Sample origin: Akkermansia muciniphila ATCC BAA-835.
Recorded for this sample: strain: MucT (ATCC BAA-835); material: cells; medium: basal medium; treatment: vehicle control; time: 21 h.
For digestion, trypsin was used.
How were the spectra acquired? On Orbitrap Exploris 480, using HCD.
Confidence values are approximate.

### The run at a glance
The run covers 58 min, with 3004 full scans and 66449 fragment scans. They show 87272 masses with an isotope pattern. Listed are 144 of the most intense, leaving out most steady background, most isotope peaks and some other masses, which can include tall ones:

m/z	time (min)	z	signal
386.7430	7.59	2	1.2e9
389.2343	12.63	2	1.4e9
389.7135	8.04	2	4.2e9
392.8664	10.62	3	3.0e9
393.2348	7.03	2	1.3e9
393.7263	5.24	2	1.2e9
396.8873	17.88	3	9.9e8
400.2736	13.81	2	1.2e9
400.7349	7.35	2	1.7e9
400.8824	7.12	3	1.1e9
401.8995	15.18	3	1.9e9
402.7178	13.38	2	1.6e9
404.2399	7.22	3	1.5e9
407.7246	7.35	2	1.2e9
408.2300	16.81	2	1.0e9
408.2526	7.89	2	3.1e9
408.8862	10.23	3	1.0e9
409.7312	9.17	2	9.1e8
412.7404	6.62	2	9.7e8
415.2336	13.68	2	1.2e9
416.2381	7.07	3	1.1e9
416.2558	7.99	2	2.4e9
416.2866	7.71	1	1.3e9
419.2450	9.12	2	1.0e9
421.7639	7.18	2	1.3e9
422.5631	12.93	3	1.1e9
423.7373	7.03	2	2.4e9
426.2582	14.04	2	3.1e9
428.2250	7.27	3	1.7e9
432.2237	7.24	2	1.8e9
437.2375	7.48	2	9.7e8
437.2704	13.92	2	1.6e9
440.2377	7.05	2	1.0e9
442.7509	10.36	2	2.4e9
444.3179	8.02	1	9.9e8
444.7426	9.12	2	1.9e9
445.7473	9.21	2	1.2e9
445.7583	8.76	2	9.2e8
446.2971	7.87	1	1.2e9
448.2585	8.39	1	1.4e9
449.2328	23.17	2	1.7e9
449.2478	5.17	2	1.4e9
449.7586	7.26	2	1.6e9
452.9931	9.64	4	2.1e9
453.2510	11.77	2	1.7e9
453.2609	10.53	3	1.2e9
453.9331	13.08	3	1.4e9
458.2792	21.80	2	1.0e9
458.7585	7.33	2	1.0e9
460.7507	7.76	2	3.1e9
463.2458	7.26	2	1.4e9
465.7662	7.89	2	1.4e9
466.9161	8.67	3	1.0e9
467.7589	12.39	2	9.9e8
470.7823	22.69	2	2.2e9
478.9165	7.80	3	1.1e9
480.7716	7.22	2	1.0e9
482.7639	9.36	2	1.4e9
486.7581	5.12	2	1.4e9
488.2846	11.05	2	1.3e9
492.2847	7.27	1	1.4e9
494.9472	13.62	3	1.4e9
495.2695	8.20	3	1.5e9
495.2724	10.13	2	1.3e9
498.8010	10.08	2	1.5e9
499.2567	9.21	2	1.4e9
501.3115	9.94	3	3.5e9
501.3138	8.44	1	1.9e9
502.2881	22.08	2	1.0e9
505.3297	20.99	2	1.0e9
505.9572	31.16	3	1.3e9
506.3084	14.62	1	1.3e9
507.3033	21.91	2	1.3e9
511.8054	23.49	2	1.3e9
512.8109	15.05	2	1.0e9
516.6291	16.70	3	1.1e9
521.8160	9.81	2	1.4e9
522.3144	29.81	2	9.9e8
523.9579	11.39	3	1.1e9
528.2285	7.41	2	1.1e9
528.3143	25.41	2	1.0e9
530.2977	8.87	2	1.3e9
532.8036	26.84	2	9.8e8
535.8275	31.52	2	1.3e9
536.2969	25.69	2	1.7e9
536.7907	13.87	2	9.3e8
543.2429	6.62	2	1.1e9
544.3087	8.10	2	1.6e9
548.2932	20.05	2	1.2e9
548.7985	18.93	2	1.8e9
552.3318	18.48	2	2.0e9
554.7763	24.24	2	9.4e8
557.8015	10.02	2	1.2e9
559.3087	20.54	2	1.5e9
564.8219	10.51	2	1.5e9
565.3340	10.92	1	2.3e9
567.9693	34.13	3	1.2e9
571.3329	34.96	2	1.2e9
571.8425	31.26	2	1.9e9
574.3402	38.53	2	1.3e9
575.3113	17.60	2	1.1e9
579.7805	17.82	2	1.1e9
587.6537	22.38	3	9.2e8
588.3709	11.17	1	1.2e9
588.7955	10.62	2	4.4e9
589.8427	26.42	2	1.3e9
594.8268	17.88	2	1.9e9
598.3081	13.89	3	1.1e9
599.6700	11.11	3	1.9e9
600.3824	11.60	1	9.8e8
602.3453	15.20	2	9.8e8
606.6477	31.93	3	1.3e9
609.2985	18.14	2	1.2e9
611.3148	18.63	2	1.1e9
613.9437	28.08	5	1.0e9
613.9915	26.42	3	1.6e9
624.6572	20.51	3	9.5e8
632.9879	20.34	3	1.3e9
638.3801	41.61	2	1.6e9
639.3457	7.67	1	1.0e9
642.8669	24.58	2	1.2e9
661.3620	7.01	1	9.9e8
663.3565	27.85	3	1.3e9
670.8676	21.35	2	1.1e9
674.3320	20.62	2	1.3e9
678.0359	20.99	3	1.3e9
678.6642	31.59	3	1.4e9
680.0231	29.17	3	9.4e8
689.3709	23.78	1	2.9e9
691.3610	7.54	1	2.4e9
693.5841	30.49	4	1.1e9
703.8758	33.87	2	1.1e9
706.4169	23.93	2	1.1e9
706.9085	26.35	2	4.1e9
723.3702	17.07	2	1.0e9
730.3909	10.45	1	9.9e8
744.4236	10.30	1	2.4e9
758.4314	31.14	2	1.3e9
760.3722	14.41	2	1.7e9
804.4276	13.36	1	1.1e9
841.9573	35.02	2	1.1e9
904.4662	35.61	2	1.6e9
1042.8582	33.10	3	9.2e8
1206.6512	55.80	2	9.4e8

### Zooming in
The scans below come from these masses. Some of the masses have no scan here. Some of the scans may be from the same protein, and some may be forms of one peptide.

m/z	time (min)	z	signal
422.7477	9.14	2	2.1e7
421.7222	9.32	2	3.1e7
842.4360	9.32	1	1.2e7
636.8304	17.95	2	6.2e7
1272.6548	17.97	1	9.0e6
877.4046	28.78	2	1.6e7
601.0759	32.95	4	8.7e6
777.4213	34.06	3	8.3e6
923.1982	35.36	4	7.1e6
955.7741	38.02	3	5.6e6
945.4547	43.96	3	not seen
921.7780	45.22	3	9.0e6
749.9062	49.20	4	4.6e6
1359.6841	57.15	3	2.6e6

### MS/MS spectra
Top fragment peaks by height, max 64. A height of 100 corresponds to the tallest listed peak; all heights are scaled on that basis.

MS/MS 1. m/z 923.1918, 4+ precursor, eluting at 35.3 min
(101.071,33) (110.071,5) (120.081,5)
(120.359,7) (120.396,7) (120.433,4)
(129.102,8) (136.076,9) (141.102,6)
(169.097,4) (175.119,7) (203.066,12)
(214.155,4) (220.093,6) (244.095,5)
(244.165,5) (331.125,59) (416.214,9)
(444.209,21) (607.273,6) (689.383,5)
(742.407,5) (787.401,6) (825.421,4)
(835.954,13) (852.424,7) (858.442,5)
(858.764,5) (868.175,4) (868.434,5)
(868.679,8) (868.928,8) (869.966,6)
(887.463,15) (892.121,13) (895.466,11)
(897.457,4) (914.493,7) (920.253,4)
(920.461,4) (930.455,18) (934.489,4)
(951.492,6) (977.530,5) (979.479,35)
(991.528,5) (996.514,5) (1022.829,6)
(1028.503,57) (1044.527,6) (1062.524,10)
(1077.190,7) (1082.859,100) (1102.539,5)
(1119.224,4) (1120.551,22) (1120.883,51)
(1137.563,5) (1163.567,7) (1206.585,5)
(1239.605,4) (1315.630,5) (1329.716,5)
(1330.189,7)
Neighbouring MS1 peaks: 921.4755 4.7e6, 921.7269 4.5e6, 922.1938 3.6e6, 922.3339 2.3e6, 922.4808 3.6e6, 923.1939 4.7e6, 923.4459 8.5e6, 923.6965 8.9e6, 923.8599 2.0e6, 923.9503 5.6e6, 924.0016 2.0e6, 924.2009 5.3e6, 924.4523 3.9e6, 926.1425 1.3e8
Assignment: SDQIYFFDTTLRDGEQCPGASMNLREKLEVAR
ID confidence: 90%
Peak labels: Imm-Q (101.071), Imm-F (120.081), Imm-Y (136.076), y1 (175.119), b2 (203.066), int. DQ (244.095), b3 (331.125), a4 (416.214), b4 (444.209), b5 (607.273), y15^2+ (835.954), y23^3+ (858.442), y16^2+ (887.463), y24^3+ (892.121), y25^3+ (930.455), y17^2+ (951.492), y26^3+ (979.479), y27^3+ (1028.503), y19^2+ (1044.527), y28^3+ (1082.859), y29^3+ (1120.551), y29^3+ isotope (1120.883)

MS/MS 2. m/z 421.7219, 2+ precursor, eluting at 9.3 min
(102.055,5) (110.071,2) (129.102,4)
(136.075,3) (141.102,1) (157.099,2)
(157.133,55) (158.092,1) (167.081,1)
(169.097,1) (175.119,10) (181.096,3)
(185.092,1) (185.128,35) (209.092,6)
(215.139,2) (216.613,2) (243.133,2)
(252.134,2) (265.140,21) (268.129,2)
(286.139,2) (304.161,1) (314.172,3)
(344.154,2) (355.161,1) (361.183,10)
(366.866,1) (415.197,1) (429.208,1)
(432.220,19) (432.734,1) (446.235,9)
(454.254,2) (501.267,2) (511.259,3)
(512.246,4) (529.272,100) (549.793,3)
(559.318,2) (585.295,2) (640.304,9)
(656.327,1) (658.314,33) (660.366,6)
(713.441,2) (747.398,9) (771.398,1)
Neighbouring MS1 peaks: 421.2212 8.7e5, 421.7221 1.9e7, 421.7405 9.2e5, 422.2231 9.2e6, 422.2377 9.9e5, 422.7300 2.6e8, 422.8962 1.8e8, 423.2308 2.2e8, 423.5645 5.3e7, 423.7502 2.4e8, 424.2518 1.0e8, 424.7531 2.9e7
Assignment: ALEPAGER
ID confidence: 99%
Peak labels: Imm-E (102.055), int. PA-CO (141.102), a2 (157.133), y1-NH3 (158.092), int. PA (169.097), y1 (175.119), b2 (185.128), int. LE-CO (215.139), y4^2+ (216.613), int. LE (243.133), y5^2+ (265.140), y2 (304.161), b3 (314.172), y3-NH3 (344.154), int. EPAG (355.161), y3 (361.183), y4-NH3 (415.197), y4 (432.220), y5-H2O (511.259), y5-NH3 (512.246), y5 (529.272), y6-H2O (640.304), y6 (658.314), y7 (771.398)

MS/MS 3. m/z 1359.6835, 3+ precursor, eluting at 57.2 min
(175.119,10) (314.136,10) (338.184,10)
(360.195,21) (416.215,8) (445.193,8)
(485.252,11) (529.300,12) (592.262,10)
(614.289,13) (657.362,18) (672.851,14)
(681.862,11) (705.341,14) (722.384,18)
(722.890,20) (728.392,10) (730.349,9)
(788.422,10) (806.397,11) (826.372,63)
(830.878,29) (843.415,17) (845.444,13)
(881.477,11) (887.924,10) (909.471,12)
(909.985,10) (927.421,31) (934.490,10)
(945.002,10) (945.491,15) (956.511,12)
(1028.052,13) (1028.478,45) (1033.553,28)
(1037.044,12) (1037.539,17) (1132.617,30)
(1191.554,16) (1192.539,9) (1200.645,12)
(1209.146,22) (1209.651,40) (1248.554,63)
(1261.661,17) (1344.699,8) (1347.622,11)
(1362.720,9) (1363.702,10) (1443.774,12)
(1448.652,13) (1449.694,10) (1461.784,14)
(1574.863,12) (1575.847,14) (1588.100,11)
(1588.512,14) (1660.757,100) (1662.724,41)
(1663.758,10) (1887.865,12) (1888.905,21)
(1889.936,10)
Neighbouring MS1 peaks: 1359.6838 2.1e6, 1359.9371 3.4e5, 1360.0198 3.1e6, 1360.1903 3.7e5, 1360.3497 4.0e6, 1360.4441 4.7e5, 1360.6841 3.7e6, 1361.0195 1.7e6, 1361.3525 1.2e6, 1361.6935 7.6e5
Assignment: TDLDFLTKVVETVIDAGATTVNIPDTVGYTTPDEFYR
ID confidence: 99%
Peak labels: y1 (175.119), int. PDT (314.136), y2 (338.184), int. TTVN (416.215), b4 (445.193), y3 (485.252), b5 (592.262), y4 (614.289), b12-H2O^2+ (672.851), b12^2+ (681.862), b6 (705.341), b13-H2O^2+ (722.384), b13-NH3^2+ (722.890), b7 (806.397), y6 (826.372), y14^2+ (830.878), b15^2+ (845.444), b17^2+ (909.471), y7 (927.421), b8 (934.490), b18^2+ (945.002), y8 (1028.478), b9 (1033.553), b20-H2O^2+ (1037.044), b20-NH3^2+ (1037.539), b10 (1132.617), y9 (1191.554), b23-NH3^2+ (1200.645), b23^2+ (1209.146), b23^2+ isotope (1209.651), y10 (1248.554), b11 (1261.661), b12-H2O (1344.699), y11 (1347.622), b12 (1362.720), b28^2+ (1443.774), y12 (1448.652), b13 (1461.784), b14 (1574.863), y14 (1660.757), y16 (1887.865)

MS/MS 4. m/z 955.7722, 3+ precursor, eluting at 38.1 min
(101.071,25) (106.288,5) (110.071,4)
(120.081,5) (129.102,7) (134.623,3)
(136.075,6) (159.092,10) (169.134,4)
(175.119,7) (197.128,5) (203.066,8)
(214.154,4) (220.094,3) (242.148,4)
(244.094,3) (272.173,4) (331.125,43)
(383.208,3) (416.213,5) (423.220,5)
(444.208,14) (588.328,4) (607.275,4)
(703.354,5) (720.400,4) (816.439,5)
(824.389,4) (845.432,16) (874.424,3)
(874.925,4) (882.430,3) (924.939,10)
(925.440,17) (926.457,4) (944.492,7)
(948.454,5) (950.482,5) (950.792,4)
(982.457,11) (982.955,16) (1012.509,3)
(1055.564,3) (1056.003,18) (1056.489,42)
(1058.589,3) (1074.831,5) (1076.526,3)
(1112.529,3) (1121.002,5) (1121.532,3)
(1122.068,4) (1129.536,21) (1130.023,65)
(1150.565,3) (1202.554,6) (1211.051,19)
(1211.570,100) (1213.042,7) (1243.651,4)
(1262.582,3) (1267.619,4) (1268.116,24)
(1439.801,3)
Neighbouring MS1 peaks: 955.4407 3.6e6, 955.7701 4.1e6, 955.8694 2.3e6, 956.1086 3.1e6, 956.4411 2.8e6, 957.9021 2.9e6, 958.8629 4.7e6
Assignment: SDQIYFFDTTLRDGEQCPGASMNLR as its M+1 isotope
ID confidence: 99%
Peak labels: Imm-Q (101.071), Imm-F (120.081), Imm-Y (136.075), y1 (175.119), b2 (203.066), b3 (331.125), a4 (416.213), y8^2+ (423.220), b4 (444.208), b5 (607.275), y8 (845.432), y16^2+ (874.424), y16^2+ isotope (874.925), y17^2+ (924.939), y17^2+ isotope (925.440), y9 (948.454), y18^2+ (982.457), y18^2+ isotope (982.955), y19^2+ (1056.003), y20-NH3^2+ (1121.002), y20^2+ (1129.536), y21-NH3^2+ (1202.554), y21^2+ (1211.051), y12 (1262.582), y22^2+ (1267.619), y22^2+ isotope (1268.116)

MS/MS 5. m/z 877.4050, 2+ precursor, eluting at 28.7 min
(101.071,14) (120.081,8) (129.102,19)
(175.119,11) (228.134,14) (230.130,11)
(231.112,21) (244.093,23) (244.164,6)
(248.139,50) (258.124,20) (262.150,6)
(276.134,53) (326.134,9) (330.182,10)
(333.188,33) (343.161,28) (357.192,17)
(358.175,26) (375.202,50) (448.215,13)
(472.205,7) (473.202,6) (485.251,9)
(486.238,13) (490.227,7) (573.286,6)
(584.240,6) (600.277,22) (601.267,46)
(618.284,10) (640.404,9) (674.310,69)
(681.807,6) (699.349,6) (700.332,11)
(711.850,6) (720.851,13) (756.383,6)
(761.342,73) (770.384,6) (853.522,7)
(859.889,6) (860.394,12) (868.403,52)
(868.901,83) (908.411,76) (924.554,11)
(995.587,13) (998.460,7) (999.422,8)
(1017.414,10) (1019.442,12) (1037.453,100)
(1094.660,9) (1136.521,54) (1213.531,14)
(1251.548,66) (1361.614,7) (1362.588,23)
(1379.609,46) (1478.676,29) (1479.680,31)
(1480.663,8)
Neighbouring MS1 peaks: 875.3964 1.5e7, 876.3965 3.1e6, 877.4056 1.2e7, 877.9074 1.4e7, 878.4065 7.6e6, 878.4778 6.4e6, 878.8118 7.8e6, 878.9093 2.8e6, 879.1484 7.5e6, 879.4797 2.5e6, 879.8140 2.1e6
Assignment: QFVQDVEFSPEDASR
ID confidence: 99%
Peak labels: a1 (101.071), Imm-F (120.081), y1 (175.119), int. VQ (228.134), int. QD (244.093), a2 (248.139), b2-H2O (258.124), y2 (262.150), b2 (276.134), y3 (333.188), int. VQD (343.161), b3-H2O (357.192), b3-NH3 (358.175), b3 (375.202), y4 (448.215), int. QDVE (472.205), b4-H2O (485.251), b4-NH3 (486.238), int. FVQD (490.227), b5-H2O (600.277), b5-NH3 (601.267), b5 (618.284), y6 (674.310), b6-H2O (699.349), b6-NH3 (700.332), y7 (761.342), precursor-H2O^2+ (868.403), precursor-H2O^2+ isotope (868.901), y8 (908.411), y9-H2O (1019.442), y9 (1037.453), y10 (1136.521), y11 (1251.548), y12-NH3 (1362.588), y12 (1379.609), y13 (1478.676), y13 isotope (1479.680)

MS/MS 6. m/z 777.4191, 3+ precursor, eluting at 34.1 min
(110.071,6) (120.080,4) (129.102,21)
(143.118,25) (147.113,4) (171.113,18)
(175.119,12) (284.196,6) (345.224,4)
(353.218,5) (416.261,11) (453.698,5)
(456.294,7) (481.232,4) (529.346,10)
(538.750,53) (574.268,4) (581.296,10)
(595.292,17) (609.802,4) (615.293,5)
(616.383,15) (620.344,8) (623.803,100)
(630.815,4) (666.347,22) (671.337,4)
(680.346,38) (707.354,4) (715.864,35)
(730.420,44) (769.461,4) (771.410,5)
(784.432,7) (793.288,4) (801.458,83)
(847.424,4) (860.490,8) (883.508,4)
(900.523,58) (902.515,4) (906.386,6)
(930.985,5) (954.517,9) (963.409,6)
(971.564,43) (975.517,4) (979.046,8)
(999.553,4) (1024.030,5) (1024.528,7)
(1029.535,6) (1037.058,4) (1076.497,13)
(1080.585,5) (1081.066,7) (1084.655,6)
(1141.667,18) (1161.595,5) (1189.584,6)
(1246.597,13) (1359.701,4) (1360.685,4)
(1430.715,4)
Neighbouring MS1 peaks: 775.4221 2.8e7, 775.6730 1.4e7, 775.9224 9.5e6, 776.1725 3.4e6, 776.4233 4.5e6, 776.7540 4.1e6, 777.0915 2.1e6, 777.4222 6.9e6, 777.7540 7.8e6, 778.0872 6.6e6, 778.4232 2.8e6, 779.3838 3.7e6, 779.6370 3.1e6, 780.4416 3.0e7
Assignment: AVISVHCHNDLGLAVANSLAAVR
ID confidence: 99%
Peak labels: Imm-H (110.071), a2 (143.118), b2 (171.113), y1 (175.119), b3 (284.196), y3 (345.224), b4-H2O (353.218), y4 (416.261), b9^2+ (481.232), y5 (529.346), b10^2+ (538.750), b11^2+ (595.292), b12-NH3^2+ (615.293), y6 (616.383), b12^2+ (623.803), b13-H2O^2+ (671.337), b13^2+ (680.346), b14-NH3^2+ (707.354), b14^2+ (715.864), y7 (730.420), precursor-H2O^3+ (771.410), y8-NH3 (784.432), y8 (801.458), b8 (847.424), y9-NH3 (883.508), y9 (900.523), y18^2+ (930.985), y10 (971.564), y20^2+ (1024.030), y20^2+ isotope (1024.528), b10 (1076.497), y11 (1084.655), y12 (1141.667), b11 (1189.584), b12 (1246.597), b14 (1430.715)

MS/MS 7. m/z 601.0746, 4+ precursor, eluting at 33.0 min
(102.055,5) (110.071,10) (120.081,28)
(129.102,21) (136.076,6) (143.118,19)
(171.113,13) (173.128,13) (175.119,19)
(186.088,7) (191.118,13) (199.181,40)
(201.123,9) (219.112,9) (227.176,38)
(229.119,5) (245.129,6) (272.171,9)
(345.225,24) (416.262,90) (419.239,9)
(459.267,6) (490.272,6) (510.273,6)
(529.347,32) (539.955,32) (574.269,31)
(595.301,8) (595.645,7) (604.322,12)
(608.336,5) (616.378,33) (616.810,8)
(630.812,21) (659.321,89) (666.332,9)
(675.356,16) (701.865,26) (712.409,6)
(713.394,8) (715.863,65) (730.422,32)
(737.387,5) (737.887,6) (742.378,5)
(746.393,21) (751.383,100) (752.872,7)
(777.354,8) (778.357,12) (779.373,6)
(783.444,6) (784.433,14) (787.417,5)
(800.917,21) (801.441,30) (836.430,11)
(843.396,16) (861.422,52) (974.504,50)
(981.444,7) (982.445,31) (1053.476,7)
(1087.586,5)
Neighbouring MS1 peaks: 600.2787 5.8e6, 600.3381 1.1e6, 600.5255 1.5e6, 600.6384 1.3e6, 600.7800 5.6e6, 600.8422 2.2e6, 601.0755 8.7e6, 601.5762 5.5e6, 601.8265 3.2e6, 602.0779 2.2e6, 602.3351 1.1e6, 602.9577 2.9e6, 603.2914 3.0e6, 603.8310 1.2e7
Compared with scan 6, this peptide measures about 71.03 Da heavier. The peaks in common include that scan's b2, y1, y3, y4, y5, y6 and y7. Moved by the same mass, divided by the ion's charge: scan 6's b10^2+ to 574.269, b11^2+ to 630.812, b12^2+ to 659.321, b13^2+ to 715.863, b14^2+ to 751.383.
Assignment: AVISVHC[Propionamide]HNDLGLAVANSLAAVR
ID confidence: 65%
Peak labels: Imm-H (110.071), a2 (143.118), b2 (171.113), int. IS-CO (173.128), y1 (175.119), int. AN (186.088), int. IS (201.123), int. DL (229.119), y3 (345.225), y4 (416.262), y5 (529.347), b10^2+ (574.269), y6 (616.378), b11^2+ (630.812), b12^2+ (659.321), y7-H2O (712.409), y7-NH3 (713.394), b13^2+ (715.863), y7 (730.422), b14-H2O^2+ (742.378), b14^2+ (751.383), y8-H2O (783.444), y8-NH3 (784.433), b15^2+ (800.917), b16^2+ (836.430)

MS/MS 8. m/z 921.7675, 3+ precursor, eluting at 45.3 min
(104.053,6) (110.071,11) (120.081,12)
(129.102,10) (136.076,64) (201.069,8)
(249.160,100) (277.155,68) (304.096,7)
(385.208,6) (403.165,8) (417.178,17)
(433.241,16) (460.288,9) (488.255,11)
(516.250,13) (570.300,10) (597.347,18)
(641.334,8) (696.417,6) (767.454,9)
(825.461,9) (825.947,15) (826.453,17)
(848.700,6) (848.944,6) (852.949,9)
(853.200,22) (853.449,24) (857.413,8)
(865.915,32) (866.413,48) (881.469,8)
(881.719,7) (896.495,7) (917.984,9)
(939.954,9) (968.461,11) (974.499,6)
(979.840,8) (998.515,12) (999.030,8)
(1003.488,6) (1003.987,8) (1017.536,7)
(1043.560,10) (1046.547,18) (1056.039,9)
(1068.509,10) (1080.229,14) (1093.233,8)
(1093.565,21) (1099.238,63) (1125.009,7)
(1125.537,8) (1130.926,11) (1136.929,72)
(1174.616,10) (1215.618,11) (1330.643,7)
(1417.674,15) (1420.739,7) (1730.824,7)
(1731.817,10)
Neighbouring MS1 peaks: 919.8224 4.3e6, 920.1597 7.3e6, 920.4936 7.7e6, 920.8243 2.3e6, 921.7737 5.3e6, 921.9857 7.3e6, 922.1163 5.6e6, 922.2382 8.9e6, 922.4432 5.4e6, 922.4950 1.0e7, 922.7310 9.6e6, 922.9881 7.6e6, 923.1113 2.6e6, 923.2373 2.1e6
Assignment: LGMDVIEAGFPCISDGDFEAVHTIAR
ID confidence: 90%
Peak labels: Imm-M (104.053), Imm-H (110.071), Imm-F (120.081), b4 (417.178), y4 (460.288), a5 (488.255), b5 (516.250), y5 (597.347), y6 (696.417), y7 (767.454), y16^2+ (865.915), y16^2+ isotope (866.413), y8 (896.495), y19^2+ (1003.488), y19^2+ isotope (1003.987), y9 (1043.560), y11 (1215.618), y12 (1330.643), y13 (1417.674), y16 (1730.824), y16 isotope (1731.817)

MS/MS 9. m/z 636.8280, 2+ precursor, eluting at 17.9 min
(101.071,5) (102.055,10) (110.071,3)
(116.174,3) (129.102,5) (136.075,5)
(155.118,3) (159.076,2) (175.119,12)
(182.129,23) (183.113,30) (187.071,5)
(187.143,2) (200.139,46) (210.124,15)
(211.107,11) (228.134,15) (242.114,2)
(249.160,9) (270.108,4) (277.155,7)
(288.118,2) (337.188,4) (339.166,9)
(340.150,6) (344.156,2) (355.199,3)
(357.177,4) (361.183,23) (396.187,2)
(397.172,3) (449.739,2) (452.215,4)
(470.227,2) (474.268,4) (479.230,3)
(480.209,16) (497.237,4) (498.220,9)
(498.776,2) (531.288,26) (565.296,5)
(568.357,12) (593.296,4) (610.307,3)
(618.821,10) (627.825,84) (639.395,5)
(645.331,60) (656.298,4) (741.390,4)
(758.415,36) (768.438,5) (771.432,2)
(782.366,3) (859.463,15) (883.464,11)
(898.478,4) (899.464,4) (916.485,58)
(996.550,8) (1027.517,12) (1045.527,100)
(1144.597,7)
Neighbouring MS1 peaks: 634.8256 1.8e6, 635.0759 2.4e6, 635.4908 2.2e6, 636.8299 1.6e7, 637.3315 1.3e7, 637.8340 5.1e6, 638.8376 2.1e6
Assignment: QVEGTINGIGER
ID confidence: 90%
Peak labels: a1 (101.071), Imm-E (102.055), int. GT (159.076), y1 (175.119), int. EG (187.071), a2 (200.139), b2-H2O (210.124), b2-NH3 (211.107), b2 (228.134), int. EGT-H2O (270.108), int. EGT (288.118), b3-H2O (339.166), b3-NH3 (340.150), y3-NH3 (344.156), b3 (357.177), y3 (361.183), b4-H2O (396.187), b4-NH3 (397.172), y9-H2O^2+ (449.739), y4 (474.268), b5-H2O (497.237), b5-NH3 (498.220), y5 (531.288), precursor-H2O^2+ (627.825), y6 (645.331), y7-NH3 (741.390), y7 (758.415), b8-NH3 (782.366), y8 (859.463), y9-H2O (898.478), y9-NH3 (899.464), y9 (916.485), y10-H2O (1027.517), y10 (1045.527), y11 (1144.597)
Probably co-isolated: YLIDEAPPAKR/2 at m/z 636.85, with b2 (277.155), y5 (568.357), y6 (639.395), y7 (768.438), y8 (883.464), y9 (996.550)

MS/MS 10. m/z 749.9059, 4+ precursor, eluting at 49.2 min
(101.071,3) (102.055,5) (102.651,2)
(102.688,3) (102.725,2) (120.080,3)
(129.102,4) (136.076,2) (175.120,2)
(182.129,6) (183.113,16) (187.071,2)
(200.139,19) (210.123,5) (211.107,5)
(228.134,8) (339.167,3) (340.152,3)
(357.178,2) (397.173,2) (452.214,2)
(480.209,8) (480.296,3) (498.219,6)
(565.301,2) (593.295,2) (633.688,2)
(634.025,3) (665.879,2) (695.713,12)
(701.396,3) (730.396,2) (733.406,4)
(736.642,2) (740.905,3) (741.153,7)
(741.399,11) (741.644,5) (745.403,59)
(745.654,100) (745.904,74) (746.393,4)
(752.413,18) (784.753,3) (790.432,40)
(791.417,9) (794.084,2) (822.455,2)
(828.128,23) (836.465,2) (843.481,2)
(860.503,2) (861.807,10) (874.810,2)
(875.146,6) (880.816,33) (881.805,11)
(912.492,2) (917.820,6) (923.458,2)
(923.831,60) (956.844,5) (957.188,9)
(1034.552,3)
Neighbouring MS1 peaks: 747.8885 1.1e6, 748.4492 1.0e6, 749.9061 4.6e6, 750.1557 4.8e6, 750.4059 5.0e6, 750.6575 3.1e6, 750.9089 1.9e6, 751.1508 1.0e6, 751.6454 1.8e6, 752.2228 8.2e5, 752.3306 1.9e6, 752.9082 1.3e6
Compared with scan 9, the neutral mass is about 1723.95 Da heavier. Shared peaks include that scan's b2, b3 and y1.
Assignment: QVEGTINGIGERAGNVALEEVIMALRTR
ID confidence: 99%
Peak labels: a1 (101.071), Imm-E (102.055), y1 (175.120), int. EG (187.071), a2 (200.139), b2-H2O (210.123), b2-NH3 (211.107), b2 (228.134), b3-H2O (339.167), b3-NH3 (340.152), b3 (357.178), b4-NH3 (397.173), y8^2+ (480.296), b5-NH3 (498.219), y17^3+ (633.688), y17^3+ isotope (634.025), y11^2+ (665.879), y19^3+ (695.713), y12^2+ (701.396), y6-NH3 (730.396), y20^3+ (733.406), precursor-H2O^4+ (745.403), precursor-NH3^4+ (745.654), precursor-NH3^4+ isotope (745.904), y21^3+ (752.413), y22^3+ (790.432), y23^3+ (828.128), y15^2+ (836.465), y7-NH3 (843.481), y7 (860.503), y24^3+ (861.807), y25^3+ (880.816), b9 (912.492), y26^3+ (923.831), y27^3+ (956.844), y19-NH3^2+ (1034.552)

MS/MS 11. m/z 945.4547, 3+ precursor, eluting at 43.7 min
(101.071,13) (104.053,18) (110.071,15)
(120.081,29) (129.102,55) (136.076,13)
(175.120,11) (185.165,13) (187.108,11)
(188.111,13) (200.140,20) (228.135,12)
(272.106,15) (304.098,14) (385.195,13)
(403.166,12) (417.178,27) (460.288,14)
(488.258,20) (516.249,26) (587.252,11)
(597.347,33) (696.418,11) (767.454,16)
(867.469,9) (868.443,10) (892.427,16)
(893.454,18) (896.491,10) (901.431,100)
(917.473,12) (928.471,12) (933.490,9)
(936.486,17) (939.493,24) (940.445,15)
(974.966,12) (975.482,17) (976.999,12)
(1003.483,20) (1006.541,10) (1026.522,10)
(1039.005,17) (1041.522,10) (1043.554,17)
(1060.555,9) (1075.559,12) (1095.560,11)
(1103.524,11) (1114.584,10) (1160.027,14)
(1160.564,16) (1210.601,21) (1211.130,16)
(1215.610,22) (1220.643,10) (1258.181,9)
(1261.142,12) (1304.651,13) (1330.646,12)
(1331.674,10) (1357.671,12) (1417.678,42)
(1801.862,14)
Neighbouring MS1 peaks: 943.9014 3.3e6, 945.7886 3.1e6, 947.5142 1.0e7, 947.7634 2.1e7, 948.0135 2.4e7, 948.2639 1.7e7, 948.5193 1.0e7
Against scan 8, this peptide measures about 71.06 Da heavier. The peaks in common include scan 8's y4, y5, y6, y7, y8, y9, y11 and y12. Shifted by that mass, divided by the ion's charge: scan 8's y16 to 1801.862, y16^2+ to 901.431, y19^2+ to 1039.005.
Assignment: LGMDVIEAGFPC[Propionamide]ISDGDFEAVHTIAR
ID confidence: 70%
Peak labels: Imm-M (104.053), Imm-H (110.071), Imm-F (120.081), y1 (175.120), int. PC[Propionamide] (272.106), int. GMD (304.098), int. GMDV (403.166), b4 (417.178), y4 (460.288), b5 (516.249), int. PC[Propionamide]ISD (587.252), y5 (597.347), y6 (696.418), y7 (767.454), y16-H2O^2+ (892.427), y8 (896.491), y16^2+ (901.431), y17^2+ (974.966), y18^2+ (1003.483), y9-NH3 (1026.522), y19^2+ (1039.005), y9 (1043.554), y20^2+ (1103.524), y11 (1215.610), y12 (1330.646), b13 (1417.678), y16 (1801.862)

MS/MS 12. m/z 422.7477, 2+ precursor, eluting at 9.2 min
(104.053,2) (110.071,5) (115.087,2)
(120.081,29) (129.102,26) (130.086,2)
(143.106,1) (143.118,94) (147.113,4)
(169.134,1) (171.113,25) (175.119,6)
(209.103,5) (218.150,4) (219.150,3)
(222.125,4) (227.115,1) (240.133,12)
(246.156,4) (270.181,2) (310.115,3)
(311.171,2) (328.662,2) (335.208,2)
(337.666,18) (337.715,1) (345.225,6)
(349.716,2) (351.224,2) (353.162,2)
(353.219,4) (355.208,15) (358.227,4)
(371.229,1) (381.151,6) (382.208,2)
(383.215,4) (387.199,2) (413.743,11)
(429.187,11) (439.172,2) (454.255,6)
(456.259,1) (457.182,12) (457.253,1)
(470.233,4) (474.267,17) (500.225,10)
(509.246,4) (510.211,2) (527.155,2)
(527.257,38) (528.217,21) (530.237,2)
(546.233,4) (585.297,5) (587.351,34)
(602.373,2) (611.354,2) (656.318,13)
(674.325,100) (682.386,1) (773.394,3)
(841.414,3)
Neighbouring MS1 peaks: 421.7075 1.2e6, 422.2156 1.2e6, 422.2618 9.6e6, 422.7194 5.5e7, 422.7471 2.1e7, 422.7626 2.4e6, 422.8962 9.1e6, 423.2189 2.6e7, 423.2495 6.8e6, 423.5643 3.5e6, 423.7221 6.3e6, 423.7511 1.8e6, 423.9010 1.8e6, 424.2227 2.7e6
Assignment: EKLEVAR
ID confidence: 95%
Peak labels: y1 (175.119), b2-H2O (240.133), y2 (246.156), y3 (345.225), y6-NH3^2+ (349.716), b3-H2O (353.219), y6^2+ (358.227), b3 (371.229), precursor-H2O^2+ (413.743), y4-H2O (456.259), y4 (474.267), y5 (587.351)
Probably co-isolated: AVFGDHAK/2 at m/z 422.72, with y1 (147.113), b2 (171.113), y2 (218.150), y3 (355.208), y4 (470.233), y5 (527.257), y6 (674.325), y7 (773.394)

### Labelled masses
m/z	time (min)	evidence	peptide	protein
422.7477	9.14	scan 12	EKLEVAR	leuA
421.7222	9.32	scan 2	ALEPAGER	leuA
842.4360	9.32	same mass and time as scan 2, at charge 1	ALEPAGER	leuA
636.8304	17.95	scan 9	QVEGTINGIGER	leuA
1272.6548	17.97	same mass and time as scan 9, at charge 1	QVEGTINGIGER	leuA
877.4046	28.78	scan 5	QFVQDVEFSPEDASR	leuA
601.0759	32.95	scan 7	AVISVHC[Propionamide]HNDLGLAVANSLAAVR (uncertain)	leuA, if the peptide is right
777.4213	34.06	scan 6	AVISVHCHNDLGLAVANSLAAVR	leuA
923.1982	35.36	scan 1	SDQIYFFDTTLRDGEQCPGASMNLREKLEVAR	leuA
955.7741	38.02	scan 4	SDQIYFFDTTLRDGEQCPGASMNLR as its M+1 isotope	leuA
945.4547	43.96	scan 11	LGMDVIEAGFPC[Propionamide]ISDGDFEAVHTIAR (uncertain)	leuA, if the peptide is right
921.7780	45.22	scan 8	LGMDVIEAGFPCISDGDFEAVHTIAR	leuA
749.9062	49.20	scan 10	QVEGTINGIGERAGNVALEEVIMALRTR	leuA
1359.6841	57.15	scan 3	TDLDFLTKVVETVIDAGATTVNIPDTVGYTTPDEFYR	leuA

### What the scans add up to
- Scans 1, 2, 3, 4, 5, 6, 8, 9, 10 and 12: 10 peptides of 2-isopropylmalate synthase (leuA, B2ULC1). These scans cover residues 2-33, 38-63, 87-94, 132-183, 198-220 and 225-252 of its 518 residues. Scans 7 and 11 may belong here too.